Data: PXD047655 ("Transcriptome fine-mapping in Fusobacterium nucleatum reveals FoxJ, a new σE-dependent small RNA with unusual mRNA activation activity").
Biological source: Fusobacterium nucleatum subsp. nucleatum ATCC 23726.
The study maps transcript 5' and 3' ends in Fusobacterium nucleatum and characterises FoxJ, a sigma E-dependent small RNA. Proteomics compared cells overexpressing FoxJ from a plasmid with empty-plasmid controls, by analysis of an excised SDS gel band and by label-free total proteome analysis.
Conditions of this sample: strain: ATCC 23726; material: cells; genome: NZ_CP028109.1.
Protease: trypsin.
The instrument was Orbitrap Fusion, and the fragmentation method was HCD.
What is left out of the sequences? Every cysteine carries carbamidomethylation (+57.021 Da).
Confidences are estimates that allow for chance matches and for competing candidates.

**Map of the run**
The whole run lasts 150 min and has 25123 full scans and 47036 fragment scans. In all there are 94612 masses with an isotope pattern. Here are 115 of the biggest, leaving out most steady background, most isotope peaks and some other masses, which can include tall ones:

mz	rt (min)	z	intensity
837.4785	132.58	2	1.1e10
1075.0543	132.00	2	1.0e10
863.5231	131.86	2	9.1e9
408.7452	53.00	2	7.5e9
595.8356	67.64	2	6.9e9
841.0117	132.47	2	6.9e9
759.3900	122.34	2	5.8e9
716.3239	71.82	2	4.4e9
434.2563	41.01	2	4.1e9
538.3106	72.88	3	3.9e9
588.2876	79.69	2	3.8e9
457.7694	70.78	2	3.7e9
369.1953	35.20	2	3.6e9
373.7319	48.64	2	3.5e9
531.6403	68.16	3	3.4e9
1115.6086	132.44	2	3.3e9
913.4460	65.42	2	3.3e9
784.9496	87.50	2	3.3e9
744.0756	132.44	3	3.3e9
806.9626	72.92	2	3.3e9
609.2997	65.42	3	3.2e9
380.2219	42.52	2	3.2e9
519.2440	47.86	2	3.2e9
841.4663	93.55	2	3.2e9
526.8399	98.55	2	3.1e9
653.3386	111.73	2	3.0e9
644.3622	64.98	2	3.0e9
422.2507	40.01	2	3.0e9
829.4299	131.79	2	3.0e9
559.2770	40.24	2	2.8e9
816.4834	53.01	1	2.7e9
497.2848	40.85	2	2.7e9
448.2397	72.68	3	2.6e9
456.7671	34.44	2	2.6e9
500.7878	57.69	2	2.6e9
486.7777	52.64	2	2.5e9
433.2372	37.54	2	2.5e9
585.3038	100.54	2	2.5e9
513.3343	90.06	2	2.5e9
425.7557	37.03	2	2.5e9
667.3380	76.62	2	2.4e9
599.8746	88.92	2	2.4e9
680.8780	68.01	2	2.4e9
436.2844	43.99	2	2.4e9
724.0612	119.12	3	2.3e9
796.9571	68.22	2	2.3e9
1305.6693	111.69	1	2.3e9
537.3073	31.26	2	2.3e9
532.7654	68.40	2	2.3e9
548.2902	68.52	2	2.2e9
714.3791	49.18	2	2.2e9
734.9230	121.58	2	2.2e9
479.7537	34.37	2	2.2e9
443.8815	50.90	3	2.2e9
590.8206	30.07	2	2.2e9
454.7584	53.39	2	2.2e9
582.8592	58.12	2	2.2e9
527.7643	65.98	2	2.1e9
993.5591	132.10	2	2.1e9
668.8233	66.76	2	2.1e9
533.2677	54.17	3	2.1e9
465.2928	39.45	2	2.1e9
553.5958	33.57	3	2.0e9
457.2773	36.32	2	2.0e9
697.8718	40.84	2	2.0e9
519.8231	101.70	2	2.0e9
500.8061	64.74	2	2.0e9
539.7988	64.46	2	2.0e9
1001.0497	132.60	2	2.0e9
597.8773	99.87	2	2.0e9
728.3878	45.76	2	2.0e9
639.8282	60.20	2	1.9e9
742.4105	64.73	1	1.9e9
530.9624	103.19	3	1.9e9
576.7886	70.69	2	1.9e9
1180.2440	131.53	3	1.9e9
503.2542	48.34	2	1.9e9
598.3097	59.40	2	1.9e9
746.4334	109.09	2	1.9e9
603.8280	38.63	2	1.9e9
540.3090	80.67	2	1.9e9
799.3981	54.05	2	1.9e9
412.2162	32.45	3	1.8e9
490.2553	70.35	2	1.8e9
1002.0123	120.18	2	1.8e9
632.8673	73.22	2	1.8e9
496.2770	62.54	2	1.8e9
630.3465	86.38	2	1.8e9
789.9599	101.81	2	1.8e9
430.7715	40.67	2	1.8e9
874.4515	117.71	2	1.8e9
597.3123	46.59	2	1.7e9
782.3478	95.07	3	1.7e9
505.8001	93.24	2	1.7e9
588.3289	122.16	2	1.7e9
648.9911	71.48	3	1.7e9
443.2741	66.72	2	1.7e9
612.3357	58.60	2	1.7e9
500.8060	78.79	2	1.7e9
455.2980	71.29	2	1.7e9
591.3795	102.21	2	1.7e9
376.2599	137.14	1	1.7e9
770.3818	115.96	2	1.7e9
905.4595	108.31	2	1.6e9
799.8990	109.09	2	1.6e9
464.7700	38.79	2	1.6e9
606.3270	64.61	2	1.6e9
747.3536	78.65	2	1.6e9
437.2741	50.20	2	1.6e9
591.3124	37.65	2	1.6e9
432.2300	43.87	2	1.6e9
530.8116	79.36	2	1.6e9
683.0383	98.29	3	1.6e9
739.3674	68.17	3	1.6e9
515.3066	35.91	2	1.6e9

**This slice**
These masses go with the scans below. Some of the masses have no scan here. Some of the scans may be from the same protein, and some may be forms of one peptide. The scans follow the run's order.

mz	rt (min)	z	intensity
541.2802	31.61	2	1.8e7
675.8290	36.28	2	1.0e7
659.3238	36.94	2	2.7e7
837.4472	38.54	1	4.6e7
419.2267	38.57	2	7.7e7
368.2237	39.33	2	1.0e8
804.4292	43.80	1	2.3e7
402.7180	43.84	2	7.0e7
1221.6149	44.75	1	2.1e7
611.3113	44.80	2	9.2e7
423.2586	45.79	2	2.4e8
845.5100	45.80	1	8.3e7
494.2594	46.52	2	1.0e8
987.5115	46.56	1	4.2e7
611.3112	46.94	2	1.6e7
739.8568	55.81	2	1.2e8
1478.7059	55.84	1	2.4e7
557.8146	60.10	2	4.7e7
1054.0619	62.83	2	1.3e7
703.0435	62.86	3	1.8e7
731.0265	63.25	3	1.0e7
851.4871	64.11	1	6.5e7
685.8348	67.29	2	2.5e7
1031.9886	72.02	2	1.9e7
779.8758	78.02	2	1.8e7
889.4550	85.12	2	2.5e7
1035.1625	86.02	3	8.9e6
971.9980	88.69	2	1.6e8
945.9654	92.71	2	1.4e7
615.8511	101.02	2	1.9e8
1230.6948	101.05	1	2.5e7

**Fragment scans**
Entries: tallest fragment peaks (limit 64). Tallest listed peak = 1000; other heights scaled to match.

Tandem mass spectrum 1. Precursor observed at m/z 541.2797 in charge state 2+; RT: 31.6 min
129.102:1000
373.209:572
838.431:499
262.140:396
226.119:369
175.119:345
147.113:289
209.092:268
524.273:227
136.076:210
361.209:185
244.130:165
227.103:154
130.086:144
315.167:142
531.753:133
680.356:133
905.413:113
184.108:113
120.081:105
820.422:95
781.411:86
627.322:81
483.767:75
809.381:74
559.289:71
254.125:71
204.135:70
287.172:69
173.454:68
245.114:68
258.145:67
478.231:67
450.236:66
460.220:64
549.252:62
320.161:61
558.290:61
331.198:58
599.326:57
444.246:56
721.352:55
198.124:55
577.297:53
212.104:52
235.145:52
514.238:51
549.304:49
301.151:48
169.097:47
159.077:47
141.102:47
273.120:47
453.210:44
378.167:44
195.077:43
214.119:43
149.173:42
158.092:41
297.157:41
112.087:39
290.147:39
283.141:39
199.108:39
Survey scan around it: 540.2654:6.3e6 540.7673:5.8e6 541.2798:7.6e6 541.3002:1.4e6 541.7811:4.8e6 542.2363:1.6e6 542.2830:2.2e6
Peptide matches:
1) DKGTGVYVDK - 99%
Marked peaks:
  129.102 y1-H2O
  130.086 y1-NH3
  136.076 imm(Y)
  147.113 y1
  159.077 int. GT
  226.119 b2-H2O
  227.103 b2-NH3
  244.130 b2
  245.114 y2-NH3
  258.145 int. TGV
  262.140 y2
  283.141 b3-H2O
  287.172 int. KGT
  301.151 b3
  315.167 int. GTGV
  320.161 int. GVY
  361.209 y3
  378.167 int. YVD
  483.767 y9^2+
  524.273 y4
  558.290 b6
  721.352 b7
  781.411 y7
  820.422 b8
  838.431 y8
Probably co-isolated: NRENLYDR, charge 2, m/z 540.26; its peaks: y1 175.119, y2 290.147, y3 453.210, b4 514.238, b5 627.322, y6 809.381, b7 905.413

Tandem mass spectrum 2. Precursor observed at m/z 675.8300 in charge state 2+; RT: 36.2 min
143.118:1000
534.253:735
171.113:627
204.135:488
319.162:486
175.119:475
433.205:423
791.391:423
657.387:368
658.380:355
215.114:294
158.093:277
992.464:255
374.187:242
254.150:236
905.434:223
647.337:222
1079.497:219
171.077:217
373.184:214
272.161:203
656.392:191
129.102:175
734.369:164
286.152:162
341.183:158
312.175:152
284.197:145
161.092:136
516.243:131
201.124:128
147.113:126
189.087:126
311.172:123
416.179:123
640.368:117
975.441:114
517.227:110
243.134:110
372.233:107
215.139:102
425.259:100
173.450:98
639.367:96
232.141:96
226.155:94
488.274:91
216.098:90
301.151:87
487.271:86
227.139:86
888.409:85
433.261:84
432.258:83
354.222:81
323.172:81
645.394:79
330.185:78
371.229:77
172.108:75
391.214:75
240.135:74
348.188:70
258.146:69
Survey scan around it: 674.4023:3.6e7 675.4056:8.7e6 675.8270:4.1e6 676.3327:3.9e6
Peptide matches:
1) GLTSSNGSITNN(deam)GK - 99%
Marked peaks:
  129.102 y1-H2O
  143.118 a2
  147.113 y1
  161.092 int. TS-CO
  171.077 int. TS-H2O
  171.113 b2
  189.087 int. TS
  201.124 int. SI
  204.135 y2
  215.139 int. LT
  216.098 int. TN
  240.135 int. GSI-H2O
  254.150 b3-H2O
  258.146 int. GSI
  272.161 b3
  301.151 y3-H2O
  319.162 y3
  341.183 b4-H2O
  416.179 y4-NH3
  433.205 y4
  516.243 y5-H2O
  517.227 y5-NH3
  534.253 y5
  647.337 y6
  734.369 y7
  791.391 y8
  888.409 y9-NH3
  905.434 y9
  975.441 y10-NH3
  992.464 y10
  1079.497 y11

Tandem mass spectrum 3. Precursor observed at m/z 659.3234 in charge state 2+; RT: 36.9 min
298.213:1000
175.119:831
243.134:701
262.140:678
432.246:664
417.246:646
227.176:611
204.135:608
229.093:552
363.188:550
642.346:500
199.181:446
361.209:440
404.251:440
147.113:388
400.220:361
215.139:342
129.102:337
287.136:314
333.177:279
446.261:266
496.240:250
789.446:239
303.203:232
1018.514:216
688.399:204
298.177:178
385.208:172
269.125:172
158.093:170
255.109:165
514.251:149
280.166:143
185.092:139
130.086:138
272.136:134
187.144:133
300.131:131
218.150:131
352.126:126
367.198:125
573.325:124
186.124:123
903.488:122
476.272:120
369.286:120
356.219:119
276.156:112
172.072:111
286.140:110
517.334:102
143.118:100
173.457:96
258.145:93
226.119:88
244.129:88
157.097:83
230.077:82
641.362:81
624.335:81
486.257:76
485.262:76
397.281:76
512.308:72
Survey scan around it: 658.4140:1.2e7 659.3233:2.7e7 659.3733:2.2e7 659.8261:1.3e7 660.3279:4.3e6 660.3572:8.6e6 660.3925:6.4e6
Peptide matches:
1) GGNAN(deam)NTGNITVGK - 95%
Marked peaks:
  129.102 y1-H2O
  130.086 y1-NH3
  147.113 y1
  186.124 y2-H2O
  204.135 y2
  229.093 b3
  258.145 int. TVG
  272.136 a4
  300.131 b4
  303.203 y3
  404.251 y4
  517.334 y5
  688.399 y7
  789.446 y8
  903.488 y9
  1018.514 y10

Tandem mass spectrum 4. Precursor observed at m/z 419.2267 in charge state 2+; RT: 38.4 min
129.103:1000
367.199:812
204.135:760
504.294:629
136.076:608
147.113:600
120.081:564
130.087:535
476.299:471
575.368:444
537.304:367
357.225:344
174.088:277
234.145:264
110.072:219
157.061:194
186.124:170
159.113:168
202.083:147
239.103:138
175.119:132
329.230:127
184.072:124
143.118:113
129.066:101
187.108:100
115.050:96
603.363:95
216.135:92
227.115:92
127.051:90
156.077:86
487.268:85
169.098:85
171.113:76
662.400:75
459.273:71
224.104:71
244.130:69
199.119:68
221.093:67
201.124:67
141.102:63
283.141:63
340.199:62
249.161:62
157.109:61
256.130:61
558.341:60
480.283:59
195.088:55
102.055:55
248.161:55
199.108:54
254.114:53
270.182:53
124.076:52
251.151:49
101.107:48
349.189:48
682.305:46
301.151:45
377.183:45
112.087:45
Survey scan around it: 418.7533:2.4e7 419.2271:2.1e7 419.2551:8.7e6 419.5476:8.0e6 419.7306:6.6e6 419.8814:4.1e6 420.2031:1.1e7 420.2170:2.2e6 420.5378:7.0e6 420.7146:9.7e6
Peptide matches:
1) NSVGIYGK - 99%
Marked peaks:
  101.107 imm(K)
  129.103 y1-H2O
  130.087 y1-NH3
  136.076 imm(Y)
  147.113 y1
  174.088 a2
  184.072 b2-H2O
  186.124 y2-H2O
  187.108 y2-NH3
  202.083 b2
  204.135 y2
  244.130 int. SVG
  270.182 int. VGI
  283.141 b3-H2O
  301.151 b3
  349.189 y3-H2O
  367.199 y3
  480.283 y4
  537.304 y5

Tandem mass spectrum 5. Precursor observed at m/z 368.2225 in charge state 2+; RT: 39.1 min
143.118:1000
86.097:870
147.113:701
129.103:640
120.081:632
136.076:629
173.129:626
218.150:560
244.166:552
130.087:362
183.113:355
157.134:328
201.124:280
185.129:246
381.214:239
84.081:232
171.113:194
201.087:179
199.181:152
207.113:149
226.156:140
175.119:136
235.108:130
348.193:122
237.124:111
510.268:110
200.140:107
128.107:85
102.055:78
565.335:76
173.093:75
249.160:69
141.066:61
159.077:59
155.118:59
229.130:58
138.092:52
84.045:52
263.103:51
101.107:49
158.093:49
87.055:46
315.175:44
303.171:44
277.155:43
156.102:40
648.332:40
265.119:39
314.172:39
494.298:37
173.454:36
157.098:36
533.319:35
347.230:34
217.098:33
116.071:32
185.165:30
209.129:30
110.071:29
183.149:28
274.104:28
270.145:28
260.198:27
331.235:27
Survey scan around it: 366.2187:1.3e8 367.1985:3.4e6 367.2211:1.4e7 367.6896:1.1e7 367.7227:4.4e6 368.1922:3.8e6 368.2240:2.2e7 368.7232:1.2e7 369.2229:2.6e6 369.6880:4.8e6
Peptide matches:
1) AVAIYAK - 75%
2) AIGIYAK - 5%
Marked peaks for the first candidate:
  84.081 imm(K-NH3)
  86.097 imm(L/I)
  101.107 imm(K)
  129.103 y1-H2O
  130.087 y1-NH3
  136.076 imm(Y)
  143.118 a2
  147.113 y1
  157.134 int. AI-CO
  171.113 b2
  185.129 int. AI
  200.140 y2-H2O
  201.124 y2-NH3
  207.113 int. YA-CO
  218.150 y2
  235.108 int. YA
  249.160 int. IY-CO
  277.155 int. IY
  348.193 int. AIY
  381.214 y3
  494.298 y4
  565.335 y5

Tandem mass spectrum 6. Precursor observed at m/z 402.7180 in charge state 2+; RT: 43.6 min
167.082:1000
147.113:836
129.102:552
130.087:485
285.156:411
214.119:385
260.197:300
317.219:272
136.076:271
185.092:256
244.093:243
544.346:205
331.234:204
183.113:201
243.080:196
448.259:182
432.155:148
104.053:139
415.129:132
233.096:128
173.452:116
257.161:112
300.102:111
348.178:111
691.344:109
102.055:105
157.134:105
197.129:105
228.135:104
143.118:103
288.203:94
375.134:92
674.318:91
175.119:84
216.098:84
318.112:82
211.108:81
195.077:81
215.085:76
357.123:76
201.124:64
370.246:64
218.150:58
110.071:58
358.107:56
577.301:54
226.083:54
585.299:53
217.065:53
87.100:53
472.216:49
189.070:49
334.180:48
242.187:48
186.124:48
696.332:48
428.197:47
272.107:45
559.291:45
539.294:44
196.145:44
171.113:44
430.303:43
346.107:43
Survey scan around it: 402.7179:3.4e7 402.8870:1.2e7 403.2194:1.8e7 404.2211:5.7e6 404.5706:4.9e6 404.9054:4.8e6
Peptide matches:
1) EMGGVAIK - 98%
Marked peaks:
  102.055 a1
  104.053 imm(M)
  129.102 y1-H2O
  130.087 y1-NH3
  147.113 y1
  214.119 int. GGV
  233.096 a2
  242.187 y2-H2O
  243.080 b2-H2O
  260.197 y2
  285.156 int. GGVA
  300.102 b3-H2O
  318.112 b3
  331.234 y3
  357.123 b4-H2O
  375.134 b4
  430.303 y4
  544.346 y6
Probably co-isolated: LNEMGIK, charge 2, m/z 402.72; its peaks: b2 228.135, y3 317.219, y4 448.259, y5 577.301, y6 691.344

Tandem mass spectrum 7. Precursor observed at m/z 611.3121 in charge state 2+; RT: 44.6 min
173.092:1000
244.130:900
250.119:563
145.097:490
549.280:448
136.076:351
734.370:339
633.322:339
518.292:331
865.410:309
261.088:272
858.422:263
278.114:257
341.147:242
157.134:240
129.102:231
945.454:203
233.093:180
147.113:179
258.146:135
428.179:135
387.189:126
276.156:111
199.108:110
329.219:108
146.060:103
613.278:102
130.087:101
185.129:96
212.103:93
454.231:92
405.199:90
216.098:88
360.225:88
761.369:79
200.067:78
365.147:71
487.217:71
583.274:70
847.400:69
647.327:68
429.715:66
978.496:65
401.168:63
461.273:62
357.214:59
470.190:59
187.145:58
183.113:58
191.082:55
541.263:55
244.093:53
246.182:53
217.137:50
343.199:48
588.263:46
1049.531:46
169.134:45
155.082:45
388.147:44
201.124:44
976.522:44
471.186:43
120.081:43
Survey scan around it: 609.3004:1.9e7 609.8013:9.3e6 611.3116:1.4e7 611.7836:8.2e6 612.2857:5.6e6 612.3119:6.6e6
Peptide matches:
1) TAAIMTN(deam)GTNVK - 99%
Marked peaks:
  129.102 y1-H2O
  130.087 y1-NH3
  145.097 a2
  147.113 y1
  155.082 b2-H2O
  157.134 int. AI-CO
  173.092 b2
  185.129 int. AI
  216.098 int. TN
  244.130 b3
  246.182 y2
  329.219 a4
  343.199 y3-NH3
  357.214 b4
  360.225 y3
  388.147 int. N(deam)GTN
  461.273 y4
  518.292 y5
  633.322 y6
  734.370 y7
  847.400 y8-H2O
  865.410 y8
  978.496 y9
  1049.531 y10

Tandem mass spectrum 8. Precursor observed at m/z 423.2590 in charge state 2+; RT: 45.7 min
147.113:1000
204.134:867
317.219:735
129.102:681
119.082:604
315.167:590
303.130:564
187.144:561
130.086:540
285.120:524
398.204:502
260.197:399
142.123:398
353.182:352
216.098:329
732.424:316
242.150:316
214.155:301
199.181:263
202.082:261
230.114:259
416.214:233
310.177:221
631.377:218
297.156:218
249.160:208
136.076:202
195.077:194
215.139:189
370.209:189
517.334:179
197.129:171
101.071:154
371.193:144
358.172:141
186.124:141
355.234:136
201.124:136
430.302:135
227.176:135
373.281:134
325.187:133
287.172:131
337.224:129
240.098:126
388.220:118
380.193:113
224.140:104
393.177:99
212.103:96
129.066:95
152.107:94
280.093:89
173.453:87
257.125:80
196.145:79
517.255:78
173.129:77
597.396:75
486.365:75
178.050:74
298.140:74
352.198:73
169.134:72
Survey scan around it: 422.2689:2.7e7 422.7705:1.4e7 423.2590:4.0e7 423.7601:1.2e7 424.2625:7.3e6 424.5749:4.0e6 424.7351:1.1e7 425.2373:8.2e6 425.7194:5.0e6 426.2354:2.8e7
Peptide matches:
1) ITNSLIGK - 99%
Marked peaks:
  129.102 y1-H2O
  130.086 y1-NH3
  147.113 y1
  186.124 y2-H2O
  187.144 a2
  197.129 b2-H2O
  204.134 y2
  215.139 b2
  285.120 int. TNS-H2O
  297.156 int. NSL-H2O
  303.130 int. TNS
  315.167 int. NSL
  317.219 y3
  388.220 a4
  398.204 b4-H2O
  416.214 b4
  430.302 y4
  517.334 y5
  631.377 y6
  732.424 y7

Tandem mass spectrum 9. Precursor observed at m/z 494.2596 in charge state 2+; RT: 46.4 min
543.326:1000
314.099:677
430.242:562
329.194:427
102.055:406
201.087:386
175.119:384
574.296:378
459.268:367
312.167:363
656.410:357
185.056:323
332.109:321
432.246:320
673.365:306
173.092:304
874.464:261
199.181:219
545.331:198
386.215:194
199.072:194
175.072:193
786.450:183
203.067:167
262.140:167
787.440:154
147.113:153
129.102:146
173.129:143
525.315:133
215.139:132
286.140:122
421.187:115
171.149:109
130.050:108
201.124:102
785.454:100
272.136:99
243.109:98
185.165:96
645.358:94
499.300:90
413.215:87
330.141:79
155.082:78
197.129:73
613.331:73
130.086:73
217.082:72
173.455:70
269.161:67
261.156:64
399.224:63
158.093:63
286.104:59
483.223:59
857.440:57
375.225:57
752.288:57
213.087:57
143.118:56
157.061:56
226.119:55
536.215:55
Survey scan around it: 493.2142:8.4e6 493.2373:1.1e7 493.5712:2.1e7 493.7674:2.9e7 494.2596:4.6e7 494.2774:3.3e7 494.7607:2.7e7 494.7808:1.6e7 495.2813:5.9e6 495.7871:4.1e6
Peptide matches:
1) DSEIITPGR - 99%
Marked peaks:
  102.055 imm(E)
  155.082 int. PG
  158.093 y1-NH3
  175.072 a2
  175.119 y1
  185.056 b2-H2O
  197.129 int. IT-H2O
  199.072 int. SE-H2O
  203.067 b2
  215.139 int. IT
  217.082 int. SE
  312.167 y3-NH3
  314.099 b3-H2O
  329.194 y3
  332.109 b3
  413.215 y4-NH3
  430.242 y4
  525.315 y5-H2O
  543.326 y5
  656.410 y6
  785.454 y7
Probably co-isolated: ISNQLGIDK, charge 2, m/z 494.28; its peaks: y1 147.113, b2 201.124, y2 262.140, y3 375.225, y4 432.246, y5 545.331, b6 613.331, y8 874.464

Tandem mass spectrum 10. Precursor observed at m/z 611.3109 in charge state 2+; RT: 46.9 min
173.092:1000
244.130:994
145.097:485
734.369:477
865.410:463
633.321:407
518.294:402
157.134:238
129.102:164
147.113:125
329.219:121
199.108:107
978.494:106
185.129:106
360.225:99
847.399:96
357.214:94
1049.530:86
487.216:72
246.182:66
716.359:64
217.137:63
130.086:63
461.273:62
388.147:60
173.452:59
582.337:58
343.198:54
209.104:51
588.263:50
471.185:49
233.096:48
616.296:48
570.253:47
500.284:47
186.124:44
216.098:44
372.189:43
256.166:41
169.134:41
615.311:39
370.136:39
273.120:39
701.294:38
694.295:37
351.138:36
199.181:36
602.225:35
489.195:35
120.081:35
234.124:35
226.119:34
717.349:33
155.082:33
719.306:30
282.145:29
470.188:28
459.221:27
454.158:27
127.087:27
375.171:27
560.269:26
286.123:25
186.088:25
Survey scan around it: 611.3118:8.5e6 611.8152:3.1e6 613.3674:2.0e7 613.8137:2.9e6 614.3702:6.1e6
The same precursor as scan 7, but 2 min later. Recurring here: scan 7's y3, y4, y5, y6, y7, y8, y9 and y10.
Peptide matches:
1) TAAIMTN(deam)GTNVK - 99%
Marked peaks:
  129.102 y1-H2O
  130.086 y1-NH3
  145.097 a2
  147.113 y1
  155.082 b2-H2O
  157.134 int. AI-CO
  173.092 b2
  185.129 int. AI
  216.098 int. TN
  226.119 b3-H2O
  233.096 int. MT
  244.130 b3
  246.182 y2
  256.166 int. AAI
  273.120 int. GTN
  329.219 a4
  343.198 y3-NH3
  357.214 b4
  360.225 y3
  372.189 int. GTNV
  388.147 int. N(deam)GTN
  461.273 y4
  500.284 y5-H2O
  518.294 y5
  615.311 y6-H2O
  616.296 y6-NH3
  633.321 y6
  716.359 y7-H2O
  717.349 y7-NH3
  734.369 y7
  847.399 y8-H2O
  865.410 y8
  978.494 y9
  1049.530 y10

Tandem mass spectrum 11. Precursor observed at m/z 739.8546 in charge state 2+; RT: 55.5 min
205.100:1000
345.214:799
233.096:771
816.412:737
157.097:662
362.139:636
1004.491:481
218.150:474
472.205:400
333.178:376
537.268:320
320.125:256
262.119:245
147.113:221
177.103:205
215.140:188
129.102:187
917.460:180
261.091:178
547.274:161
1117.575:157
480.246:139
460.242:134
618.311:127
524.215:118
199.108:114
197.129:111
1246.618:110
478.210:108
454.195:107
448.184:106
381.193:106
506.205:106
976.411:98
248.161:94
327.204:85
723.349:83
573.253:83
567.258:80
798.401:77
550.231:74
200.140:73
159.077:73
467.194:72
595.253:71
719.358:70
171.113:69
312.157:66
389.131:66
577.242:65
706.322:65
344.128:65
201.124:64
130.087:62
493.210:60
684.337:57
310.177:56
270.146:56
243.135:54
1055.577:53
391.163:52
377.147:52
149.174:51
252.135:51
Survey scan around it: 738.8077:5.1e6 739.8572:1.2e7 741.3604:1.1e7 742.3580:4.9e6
Peptide matches:
1) TMEISTPTASDPTK - 99%
Marked peaks:
  129.102 y1-H2O
  130.087 y1-NH3
  147.113 y1
  159.077 int. AS
  171.113 int. TP-CO
  199.108 int. TP
  201.124 int. IS
  205.100 a2
  215.140 int. EI-CO
  233.096 b2
  243.135 int. EI
  248.161 y2
  252.135 int. PTA-H2O
  261.091 int. ME
  270.146 int. PTA
  327.204 y3-H2O
  344.128 b3-H2O
  345.214 y3
  362.139 b3
  460.242 y4
  472.205 int. PTASD
  547.274 y5
  618.311 y6
  719.358 y7
  798.401 y8-H2O
  816.412 y8
  917.460 y9
  1004.491 y10
  1117.575 y11
  1246.618 y12

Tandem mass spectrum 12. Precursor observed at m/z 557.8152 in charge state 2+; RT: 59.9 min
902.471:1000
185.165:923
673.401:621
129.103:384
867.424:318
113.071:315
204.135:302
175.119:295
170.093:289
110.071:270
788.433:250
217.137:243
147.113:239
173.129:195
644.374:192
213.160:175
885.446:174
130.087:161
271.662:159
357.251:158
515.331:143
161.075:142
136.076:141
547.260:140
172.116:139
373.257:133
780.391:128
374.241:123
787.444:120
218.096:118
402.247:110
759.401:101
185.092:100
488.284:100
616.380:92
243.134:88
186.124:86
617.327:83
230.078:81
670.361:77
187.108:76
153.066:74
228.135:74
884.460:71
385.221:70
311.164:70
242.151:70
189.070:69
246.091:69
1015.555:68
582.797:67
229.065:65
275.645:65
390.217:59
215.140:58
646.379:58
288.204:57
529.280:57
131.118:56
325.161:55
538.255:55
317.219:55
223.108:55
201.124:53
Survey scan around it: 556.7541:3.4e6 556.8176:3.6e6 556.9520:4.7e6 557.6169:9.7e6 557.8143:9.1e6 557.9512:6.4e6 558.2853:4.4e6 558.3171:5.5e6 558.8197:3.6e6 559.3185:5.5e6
Peptide matches:
1) VINN(deam)GTINLR - 90%
2) VIN(deam)NGTINLR - 10%
Marked peaks for the first candidate:
  175.119 y1
  185.165 a2
  213.160 b2
  288.204 y2
  385.221 y3-NH3
  402.247 y3
  515.331 y4
  616.380 y5
  673.401 y6
  788.433 y7
  884.460 y8-H2O
  885.446 y8-NH3
  902.471 y8
  1015.555 y9

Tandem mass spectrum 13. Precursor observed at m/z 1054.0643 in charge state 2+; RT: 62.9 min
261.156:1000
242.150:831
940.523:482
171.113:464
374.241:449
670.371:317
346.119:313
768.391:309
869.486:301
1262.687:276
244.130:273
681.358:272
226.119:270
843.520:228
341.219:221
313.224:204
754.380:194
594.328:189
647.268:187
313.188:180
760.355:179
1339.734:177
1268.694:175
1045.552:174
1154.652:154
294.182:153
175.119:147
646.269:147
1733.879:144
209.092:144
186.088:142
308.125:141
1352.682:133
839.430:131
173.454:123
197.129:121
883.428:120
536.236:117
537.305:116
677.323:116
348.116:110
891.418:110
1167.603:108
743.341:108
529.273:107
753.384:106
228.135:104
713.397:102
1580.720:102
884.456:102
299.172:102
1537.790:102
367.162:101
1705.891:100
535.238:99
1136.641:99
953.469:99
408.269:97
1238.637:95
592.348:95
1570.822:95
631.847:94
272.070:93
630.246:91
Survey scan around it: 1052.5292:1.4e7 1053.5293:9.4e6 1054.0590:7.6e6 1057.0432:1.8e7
Peptide matches:
1) GLAVASNK(me)NAITNASSGYINK - 85%
Marked peaks:
  171.113 b2
  186.088 int. NA
  228.135 int. IN
  242.150 b3
  244.130 y2-NH3
  261.156 y2
  299.172 int. NAI
  308.125 int. SGY
  313.224 a4
  341.219 b4
  374.241 y3
  537.305 y4
  594.328 y5
  670.371 b14^2+
  681.358 y6
  768.391 y7
  839.430 y8
  869.486 b9
  940.523 b10
  953.469 y9
  1045.552 parent-NH3^2+
  1136.641 b12-H2O
  1154.652 b12
  1167.603 y11
  1238.637 y12
  1268.694 b13
  1339.734 b14
  1352.682 y13
  1570.822 b17
  1705.891 a18
  1733.879 b18

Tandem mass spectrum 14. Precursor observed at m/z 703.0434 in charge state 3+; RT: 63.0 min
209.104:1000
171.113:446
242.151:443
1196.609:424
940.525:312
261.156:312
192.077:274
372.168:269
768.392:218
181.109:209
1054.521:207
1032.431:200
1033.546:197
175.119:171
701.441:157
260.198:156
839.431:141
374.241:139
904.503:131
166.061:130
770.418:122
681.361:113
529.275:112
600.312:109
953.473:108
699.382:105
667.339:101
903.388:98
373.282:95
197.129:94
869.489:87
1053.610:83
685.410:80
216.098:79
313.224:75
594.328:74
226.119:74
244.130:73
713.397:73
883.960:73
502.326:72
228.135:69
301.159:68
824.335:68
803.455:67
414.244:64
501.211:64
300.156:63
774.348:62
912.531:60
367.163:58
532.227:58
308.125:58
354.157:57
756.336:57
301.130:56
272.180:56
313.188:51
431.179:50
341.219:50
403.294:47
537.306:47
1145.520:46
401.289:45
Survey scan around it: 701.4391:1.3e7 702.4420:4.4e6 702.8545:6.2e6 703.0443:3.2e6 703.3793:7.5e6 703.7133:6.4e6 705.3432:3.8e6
The same neutral mass as scan 13, at another charge and at about the same time. The peaks in common include that scan's y2, y3, y4, y5, y6, y7, y8 and y9.
Peptide matches:
1) GLAVASNK(me)NAITNASSGYINK - 80%
Marked peaks:
  171.113 b2
  242.151 b3
  244.130 y2-NH3
  261.156 y2
  308.125 int. SGY
  313.224 a4
  341.219 b4
  374.241 y3
  537.306 y4
  594.328 y5
  681.361 y6
  768.392 y7
  839.431 y8
  869.489 b9
  883.960 y17^2+
  912.531 a10
  940.525 b10
  953.473 y9
  1053.610 b11
  1054.521 y10

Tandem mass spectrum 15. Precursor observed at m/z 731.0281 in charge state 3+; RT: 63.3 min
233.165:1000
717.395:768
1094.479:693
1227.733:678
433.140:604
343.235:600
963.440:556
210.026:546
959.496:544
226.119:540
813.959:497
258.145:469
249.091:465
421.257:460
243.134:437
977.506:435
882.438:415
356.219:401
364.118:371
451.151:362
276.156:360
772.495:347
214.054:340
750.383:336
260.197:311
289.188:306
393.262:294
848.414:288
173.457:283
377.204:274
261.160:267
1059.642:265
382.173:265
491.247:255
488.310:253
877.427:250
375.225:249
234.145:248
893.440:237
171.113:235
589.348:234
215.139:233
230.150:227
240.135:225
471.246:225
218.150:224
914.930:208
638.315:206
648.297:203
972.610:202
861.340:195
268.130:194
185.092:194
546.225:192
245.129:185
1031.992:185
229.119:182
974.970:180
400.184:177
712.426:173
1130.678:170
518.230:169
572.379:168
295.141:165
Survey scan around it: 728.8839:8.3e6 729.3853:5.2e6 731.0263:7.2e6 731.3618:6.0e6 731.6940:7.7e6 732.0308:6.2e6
Peptide matches:
1) KNYGTDK(me)LNSSSPFFNTEK - 30%
Marked peaks:
  226.119 b2-NH3
  258.145 y2-H2O
  276.156 y2
  377.204 y3
  491.247 y4
  638.315 y5
  882.438 y7
  893.440 y16^2+
  974.970 y17^2+
  1031.992 y18^2+

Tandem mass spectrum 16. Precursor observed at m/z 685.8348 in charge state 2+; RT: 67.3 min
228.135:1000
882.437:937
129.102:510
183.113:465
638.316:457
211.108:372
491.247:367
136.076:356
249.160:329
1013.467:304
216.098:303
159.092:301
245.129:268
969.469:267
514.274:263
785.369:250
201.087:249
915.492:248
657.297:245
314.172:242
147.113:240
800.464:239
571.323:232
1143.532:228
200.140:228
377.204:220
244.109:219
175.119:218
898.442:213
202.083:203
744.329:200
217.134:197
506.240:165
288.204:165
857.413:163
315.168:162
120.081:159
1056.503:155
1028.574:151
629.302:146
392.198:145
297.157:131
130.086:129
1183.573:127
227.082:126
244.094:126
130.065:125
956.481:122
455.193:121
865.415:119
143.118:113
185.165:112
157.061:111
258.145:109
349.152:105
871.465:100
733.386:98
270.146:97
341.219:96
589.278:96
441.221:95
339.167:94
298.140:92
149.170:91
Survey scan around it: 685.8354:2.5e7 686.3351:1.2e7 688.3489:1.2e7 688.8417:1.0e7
Peptide matches:
1) LNSSSPFFNTEK - 99%
Marked peaks:
  120.081 imm(F)
  129.102 y1-H2O
  130.086 y1-NH3
  147.113 y1
  200.140 a2
  202.083 int. NS
  211.108 b2-NH3
  216.098 int. NT
  217.134 int. PF-CO
  228.135 b2
  245.129 int. PF
  258.145 y2-H2O
  297.157 b3-H2O
  298.140 b3-NH3
  315.168 b3
  377.204 y3
  392.198 int. PFF
  491.247 y4
  506.240 int. PFFN
  638.316 y5
  865.415 y7-NH3
  882.437 y7
  969.469 y8
  1056.503 y9
  1143.532 y10
Probably co-isolated: GGILLDTKGPEIR, charge 2, m/z 684.90; its peaks: y1 175.119, y2 288.204, b4 341.219, y5 571.323, y7 800.464, y8 915.492, y9 1028.574

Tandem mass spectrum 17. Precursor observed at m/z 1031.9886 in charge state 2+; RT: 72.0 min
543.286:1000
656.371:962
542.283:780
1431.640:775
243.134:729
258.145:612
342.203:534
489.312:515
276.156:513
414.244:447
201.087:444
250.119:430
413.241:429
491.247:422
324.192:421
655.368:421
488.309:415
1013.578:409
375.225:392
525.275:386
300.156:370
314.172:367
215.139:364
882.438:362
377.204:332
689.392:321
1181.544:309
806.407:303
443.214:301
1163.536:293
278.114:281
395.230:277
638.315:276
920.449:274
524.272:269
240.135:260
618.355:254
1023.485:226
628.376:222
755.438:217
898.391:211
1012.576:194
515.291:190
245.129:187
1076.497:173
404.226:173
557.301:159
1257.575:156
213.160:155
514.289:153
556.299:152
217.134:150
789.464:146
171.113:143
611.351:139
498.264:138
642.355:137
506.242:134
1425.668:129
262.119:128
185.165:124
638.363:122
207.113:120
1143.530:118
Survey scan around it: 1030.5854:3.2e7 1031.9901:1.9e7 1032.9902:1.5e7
Peptide matches:
1) NYGTDK(me)LNSSSPFFNTEK - 30%
2) NYGTD(me)KLNSSSPFFNTEK - 5%
Marked peaks for the first candidate:
  250.119 a2
  258.145 y2-H2O
  276.156 y2
  278.114 b2
  377.204 y3
  491.247 y4
  506.242 int. PFFN
  638.315 y5
  806.407 b7
  882.438 y7
  920.449 b8
  1023.485 parent-NH3^2+
  1076.497 b10-H2O
  1143.530 y10
  1163.536 b11-H2O
  1181.544 b11
  1257.575 y11
  1425.668 b13

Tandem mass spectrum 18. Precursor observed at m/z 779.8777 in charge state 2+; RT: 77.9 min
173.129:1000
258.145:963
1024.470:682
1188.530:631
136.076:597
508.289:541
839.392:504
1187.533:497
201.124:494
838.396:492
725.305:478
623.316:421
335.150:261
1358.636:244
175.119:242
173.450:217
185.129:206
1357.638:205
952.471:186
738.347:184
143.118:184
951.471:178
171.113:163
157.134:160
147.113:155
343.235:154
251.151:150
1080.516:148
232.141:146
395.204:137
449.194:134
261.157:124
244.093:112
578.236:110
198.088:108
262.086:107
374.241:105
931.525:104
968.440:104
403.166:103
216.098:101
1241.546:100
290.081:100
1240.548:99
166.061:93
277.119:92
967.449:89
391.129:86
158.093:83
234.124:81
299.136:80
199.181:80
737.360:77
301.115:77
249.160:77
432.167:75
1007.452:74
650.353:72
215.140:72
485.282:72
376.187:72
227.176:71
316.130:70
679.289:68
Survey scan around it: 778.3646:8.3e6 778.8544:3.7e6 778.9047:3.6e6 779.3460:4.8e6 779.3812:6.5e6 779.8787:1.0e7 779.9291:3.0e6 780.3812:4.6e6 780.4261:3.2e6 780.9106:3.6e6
Peptide matches:
1) SIGLYGETNDLYGR selected as M+1 - 90%
Marked peaks:
  136.076 imm(Y)
  143.118 int. IG-CO
  158.093 y1-NH3
  171.113 int. IG
  173.129 a2
  175.119 y1
  198.088 int. TN-H2O
  201.124 b2
  216.098 int. TN
  232.141 y2
  258.145 b3
  395.204 y3
  508.289 y4
  623.316 y5
  737.360 y6
  967.449 y8
  1007.452 y9-NH3
  1024.470 y9
  1187.533 y10
  1188.530 y10 iso1
  1357.638 y12
  1358.636 y12 iso1

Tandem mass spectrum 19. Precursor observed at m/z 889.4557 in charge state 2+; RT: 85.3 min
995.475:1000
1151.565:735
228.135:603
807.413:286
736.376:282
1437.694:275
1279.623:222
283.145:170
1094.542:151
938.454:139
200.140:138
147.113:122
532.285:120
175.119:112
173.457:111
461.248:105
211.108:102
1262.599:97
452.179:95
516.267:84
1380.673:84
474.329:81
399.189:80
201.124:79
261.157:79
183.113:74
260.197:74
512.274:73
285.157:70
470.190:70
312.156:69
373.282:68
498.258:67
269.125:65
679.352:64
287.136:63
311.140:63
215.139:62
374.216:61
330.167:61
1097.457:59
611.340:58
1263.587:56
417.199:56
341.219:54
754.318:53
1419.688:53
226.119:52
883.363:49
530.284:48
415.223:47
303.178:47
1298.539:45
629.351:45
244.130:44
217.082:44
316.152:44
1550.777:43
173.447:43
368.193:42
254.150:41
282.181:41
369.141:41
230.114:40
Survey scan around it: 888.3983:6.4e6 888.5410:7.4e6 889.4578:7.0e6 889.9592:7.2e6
Peptide matches:
1) INIGTQGVGMAGFASAGAR - 99%
Marked peaks:
  175.119 y1
  200.140 a2
  211.108 b2-NH3
  228.135 b2
  230.114 int. TQ
  269.125 int. GTQ-H2O
  285.157 int. NIG
  287.136 int. GTQ
  303.178 y3
  341.219 b3
  374.216 y4
  461.248 y5
  532.285 y6
  679.352 y7
  736.376 y8
  807.413 y9
  938.454 y10
  995.475 y11
  1094.542 y12
  1151.565 y13
  1262.599 y14-NH3
  1279.623 y14
  1380.673 y15
  1419.688 y16-H2O
  1437.694 y16
  1550.777 y17

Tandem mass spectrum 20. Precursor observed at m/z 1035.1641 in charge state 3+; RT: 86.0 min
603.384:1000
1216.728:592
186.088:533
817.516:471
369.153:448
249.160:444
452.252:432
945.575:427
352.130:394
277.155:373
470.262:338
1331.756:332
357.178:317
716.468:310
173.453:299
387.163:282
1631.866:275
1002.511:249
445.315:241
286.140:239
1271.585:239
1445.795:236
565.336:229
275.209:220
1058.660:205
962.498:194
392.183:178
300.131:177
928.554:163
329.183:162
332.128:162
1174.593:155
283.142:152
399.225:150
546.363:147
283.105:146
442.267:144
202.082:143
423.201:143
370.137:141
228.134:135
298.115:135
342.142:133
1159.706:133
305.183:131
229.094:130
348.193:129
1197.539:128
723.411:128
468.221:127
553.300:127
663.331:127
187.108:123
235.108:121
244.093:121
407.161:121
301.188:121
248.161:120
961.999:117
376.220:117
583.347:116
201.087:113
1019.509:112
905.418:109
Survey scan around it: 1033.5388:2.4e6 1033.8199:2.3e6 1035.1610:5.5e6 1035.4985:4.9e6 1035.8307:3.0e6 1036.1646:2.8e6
Peptide matches:
1) ANNSVGMYLDNGAYGENN(deam)GTIQTIGTGLKK selected as M+2 - 90%
Marked peaks:
  186.088 b2
  187.108 int. SV
  202.082 int. NS
  229.094 int. NN
  235.108 int. AY
  244.093 int. EN
  249.160 int. YL-CO
  275.209 y2
  277.155 int. YL
  283.105 b3-NH3
  300.131 b3
  329.183 int. IGTG
  369.153 b4-H2O
  370.137 b4-NH3
  387.163 b4
  392.183 int. YLD
  445.315 y4
  468.221 b5-H2O
  546.363 y5
  603.384 y6
  716.468 y7
  723.411 y14^2+
  817.516 y8
  928.554 y9-NH3
  945.575 y9
  961.999 y19^2+
  962.498 y19^2+ iso1
  1058.660 y10
  1159.706 y11
  1216.728 y12
  1331.756 y13
  1445.795 y14
  1631.866 y16

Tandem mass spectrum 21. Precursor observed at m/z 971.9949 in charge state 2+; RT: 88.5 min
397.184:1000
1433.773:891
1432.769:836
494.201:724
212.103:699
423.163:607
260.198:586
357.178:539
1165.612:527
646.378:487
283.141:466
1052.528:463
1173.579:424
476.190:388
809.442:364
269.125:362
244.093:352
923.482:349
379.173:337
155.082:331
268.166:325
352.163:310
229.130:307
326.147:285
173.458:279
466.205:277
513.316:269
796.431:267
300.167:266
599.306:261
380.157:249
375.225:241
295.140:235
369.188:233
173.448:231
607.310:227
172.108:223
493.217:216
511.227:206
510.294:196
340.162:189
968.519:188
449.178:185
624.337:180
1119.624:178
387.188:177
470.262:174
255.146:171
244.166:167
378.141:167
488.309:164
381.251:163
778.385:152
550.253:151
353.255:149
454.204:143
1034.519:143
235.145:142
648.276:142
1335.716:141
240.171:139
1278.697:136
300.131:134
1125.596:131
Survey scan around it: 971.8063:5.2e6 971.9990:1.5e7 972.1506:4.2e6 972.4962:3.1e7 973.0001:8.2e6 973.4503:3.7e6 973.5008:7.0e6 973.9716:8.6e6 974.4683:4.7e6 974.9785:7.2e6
Peptide matches:
1) GGPGGANPGIIENYGTLDIK - 99%
Marked peaks:
  155.082 int. GP
  212.103 b3
  244.093 int. EN
  260.198 y2
  268.166 int. PGI
  269.125 b4
  283.141 int. ANP
  300.131 int. GGAN
  326.147 b5
  340.162 int. GANP
  357.178 int. IEN
  369.188 a6
  375.225 y3
  379.173 b6-H2O
  381.251 int. PGII
  387.188 int. GTLD
  397.184 b6
  470.262 int. IIEN
  488.309 y4
  493.217 b7-H2O
  494.201 b7-NH3
  510.294 int. PGIIE
  511.227 b7
  624.337 int. PGIIEN
  646.378 y6
  648.276 b9-NH3
  778.385 b10
  809.442 y7
  923.482 y8
  1034.519 y9-H2O
  1052.528 y9
  1165.612 y10
  1278.697 y11
  1335.716 y12
  1432.769 y13
  1433.773 y13 iso1

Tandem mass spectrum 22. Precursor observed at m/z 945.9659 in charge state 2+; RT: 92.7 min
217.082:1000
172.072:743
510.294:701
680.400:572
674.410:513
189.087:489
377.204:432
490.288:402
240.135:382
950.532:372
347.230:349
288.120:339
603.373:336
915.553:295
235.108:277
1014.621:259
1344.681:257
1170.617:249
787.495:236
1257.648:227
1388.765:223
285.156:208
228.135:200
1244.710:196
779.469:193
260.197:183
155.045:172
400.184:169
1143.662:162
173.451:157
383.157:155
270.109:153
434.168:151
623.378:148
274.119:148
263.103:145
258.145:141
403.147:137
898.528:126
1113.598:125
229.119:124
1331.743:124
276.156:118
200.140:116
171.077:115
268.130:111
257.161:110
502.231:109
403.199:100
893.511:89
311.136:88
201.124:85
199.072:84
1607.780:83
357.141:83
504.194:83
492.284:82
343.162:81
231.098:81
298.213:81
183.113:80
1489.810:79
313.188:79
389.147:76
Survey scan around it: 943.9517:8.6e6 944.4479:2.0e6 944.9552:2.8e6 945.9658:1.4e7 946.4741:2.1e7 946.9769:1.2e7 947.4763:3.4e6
Peptide matches:
1) GNIDFSSGYGNVGIYSIK - 99%
Marked peaks:
  155.045 b2-NH3
  172.072 b2
  257.161 a3
  260.197 y2
  268.130 b3-NH3
  285.156 b3
  343.162 int. NID
  347.230 y3
  383.157 b4-NH3
  400.184 b4
  492.284 y4-H2O
  510.294 y4
  623.378 y5
  680.400 y6
  779.469 y7
  893.511 y8
  950.532 y9
  1113.598 y10
  1170.617 y11
  1257.648 y12
  1344.681 y13

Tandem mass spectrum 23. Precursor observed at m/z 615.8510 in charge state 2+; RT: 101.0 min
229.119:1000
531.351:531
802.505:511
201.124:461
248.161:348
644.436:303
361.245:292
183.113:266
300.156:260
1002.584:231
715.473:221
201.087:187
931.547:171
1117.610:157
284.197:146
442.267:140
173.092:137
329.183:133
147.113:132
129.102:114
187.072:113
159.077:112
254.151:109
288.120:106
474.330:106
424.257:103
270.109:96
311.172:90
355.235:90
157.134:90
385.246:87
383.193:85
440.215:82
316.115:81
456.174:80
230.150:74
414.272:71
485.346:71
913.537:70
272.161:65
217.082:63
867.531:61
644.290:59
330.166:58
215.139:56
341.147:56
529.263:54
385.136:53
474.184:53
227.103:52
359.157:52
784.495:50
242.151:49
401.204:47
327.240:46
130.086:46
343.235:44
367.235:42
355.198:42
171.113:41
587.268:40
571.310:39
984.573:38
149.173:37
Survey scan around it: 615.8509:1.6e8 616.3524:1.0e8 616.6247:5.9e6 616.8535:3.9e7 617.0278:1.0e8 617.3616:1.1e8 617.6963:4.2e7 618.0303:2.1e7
Peptide matches:
1) LDAESAIGLLTK - 99%
Marked peaks:
  129.102 y1-H2O
  130.086 y1-NH3
  147.113 y1
  159.077 int. SA
  171.113 int. IG
  173.092 int. AE-CO
  187.072 int. DA
  201.087 int. AE
  201.124 a2
  215.139 int. LT
  217.082 int. ES
  229.119 b2
  230.150 y2-H2O
  242.151 int. AIG
  248.161 y2
  270.109 int. AES-H2O
  272.161 a3
  284.197 int. IGL
  288.120 int. AES
  300.156 b3
  316.115 int. DAE
  329.183 int. SAIG
  343.235 y3-H2O
  355.235 int. AIGL
  359.157 int. AESA
  361.245 y3
  385.246 int. GLLT
  401.204 int. ESAI
  474.330 y4
  531.351 y5
  587.268 b6
  644.436 y6
  715.473 y7
  784.495 y8-H2O
  802.505 y8
  913.537 y9-H2O
  931.547 y9
  984.573 y10-H2O
  1002.584 y10
  1117.610 y11

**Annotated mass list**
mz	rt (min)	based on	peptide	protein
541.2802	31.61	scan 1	DKGTGVYVDK	Autotransporter domain-containing protein (D5RDX9)
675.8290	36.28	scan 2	GLTSSNGSITNN(deam)GK	Autotransporter domain-containing protein (D5RDX9)
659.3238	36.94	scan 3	GGNAN(deam)NTGNITVGK	Autotransporter domain-containing protein (D5RDX9)
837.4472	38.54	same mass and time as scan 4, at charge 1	NSVGIYGK	Autotransporter domain-containing protein (D5RDX9)
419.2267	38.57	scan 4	NSVGIYGK	Autotransporter domain-containing protein (D5RDX9)
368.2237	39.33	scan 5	AVAIYAK (uncertain)	Autotransporter domain-containing protein (D5RDX9), if the peptide is right
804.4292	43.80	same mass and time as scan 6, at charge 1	EMGGVAIK	Autotransporter domain-containing protein (D5RDX9)
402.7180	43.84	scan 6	EMGGVAIK	Autotransporter domain-containing protein (D5RDX9)
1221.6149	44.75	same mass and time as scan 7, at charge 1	TAAIMTN(deam)GTNVK	Autotransporter domain-containing protein (D5RDX9)
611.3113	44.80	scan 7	TAAIMTN(deam)GTNVK	Autotransporter domain-containing protein (D5RDX9)
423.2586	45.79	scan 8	ITNSLIGK	Autotransporter domain-containing protein (D5RDX9)
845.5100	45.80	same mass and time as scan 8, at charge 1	ITNSLIGK	Autotransporter domain-containing protein (D5RDX9)
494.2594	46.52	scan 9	DSEIITPGR	Autotransporter domain-containing protein (D5RDX9)
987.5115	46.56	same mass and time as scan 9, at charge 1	DSEIITPGR	Autotransporter domain-containing protein (D5RDX9)
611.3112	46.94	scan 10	TAAIMTN(deam)GTNVK	Autotransporter domain-containing protein (D5RDX9)
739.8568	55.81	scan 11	TMEISTPTASDPTK	Autotransporter domain-containing protein (D5RDX9)
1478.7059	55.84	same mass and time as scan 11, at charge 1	TMEISTPTASDPTK	Autotransporter domain-containing protein (D5RDX9)
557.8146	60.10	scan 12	VINN(deam)GTINLR (site uncertain)	Autotransporter domain-containing protein (D5RDX9)
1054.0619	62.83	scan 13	GLAVASNK(me)NAITNASSGYINK	Autotransporter domain-containing protein (D5RDX9)
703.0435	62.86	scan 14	GLAVASNK(me)NAITNASSGYINK (uncertain)	Autotransporter domain-containing protein (D5RDX9), if the peptide is right
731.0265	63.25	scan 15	KNYGTDK(me)LNSSSPFFNTEK (only a guess)	Autotransporter domain-containing protein (D5RDX9), if the peptide is right
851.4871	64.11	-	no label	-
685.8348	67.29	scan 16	LNSSSPFFNTEK	Autotransporter domain-containing protein (D5RDX9)
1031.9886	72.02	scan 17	NYGTDK(me)LNSSSPFFNTEK (only a guess)	Autotransporter domain-containing protein (D5RDX9), if the peptide is right
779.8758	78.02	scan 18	SIGLYGETNDLYGR selected as M+1	Autotransporter domain-containing protein (D5RDX9)
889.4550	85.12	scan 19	INIGTQGVGMAGFASAGAR	Autotransporter domain-containing protein (D5RDX9)
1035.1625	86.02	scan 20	ANNSVGMYLDNGAYGENN(deam)GTIQTIGTGLKK selected as M+2	Autotransporter domain-containing protein (D5RDX9)
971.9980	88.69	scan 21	GGPGGANPGIIENYGTLDIK	Autotransporter domain-containing protein (D5RDX9)
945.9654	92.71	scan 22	GNIDFSSGYGNVGIYSIK	Autotransporter domain-containing protein (D5RDX9)
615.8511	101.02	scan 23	LDAESAIGLLTK	Autotransporter domain-containing protein (D5RDX9)
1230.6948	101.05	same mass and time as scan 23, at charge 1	LDAESAIGLLTK	Autotransporter domain-containing protein (D5RDX9)

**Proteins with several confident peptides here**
- Scans 1, 2, 3, 4, 6, 7, 8, 9, 10, 11, 12, 13, 16, 18, 19, 20, 21, 22 and 23: 18 peptides of Autotransporter domain-containing protein (HMPREF0397_1414, D5RDX9). These scans cover residues 1153-1173, 1227-1245, 1253-1264, 1281-1308, 1364-1382, 1405-1416, 1488-1495, 1501-1508, 1637-1682, 1733-1772, 1792-1823 and 1842-1849 of its 2072 residues. Scans 5, 14, 15 and 17 may belong here too.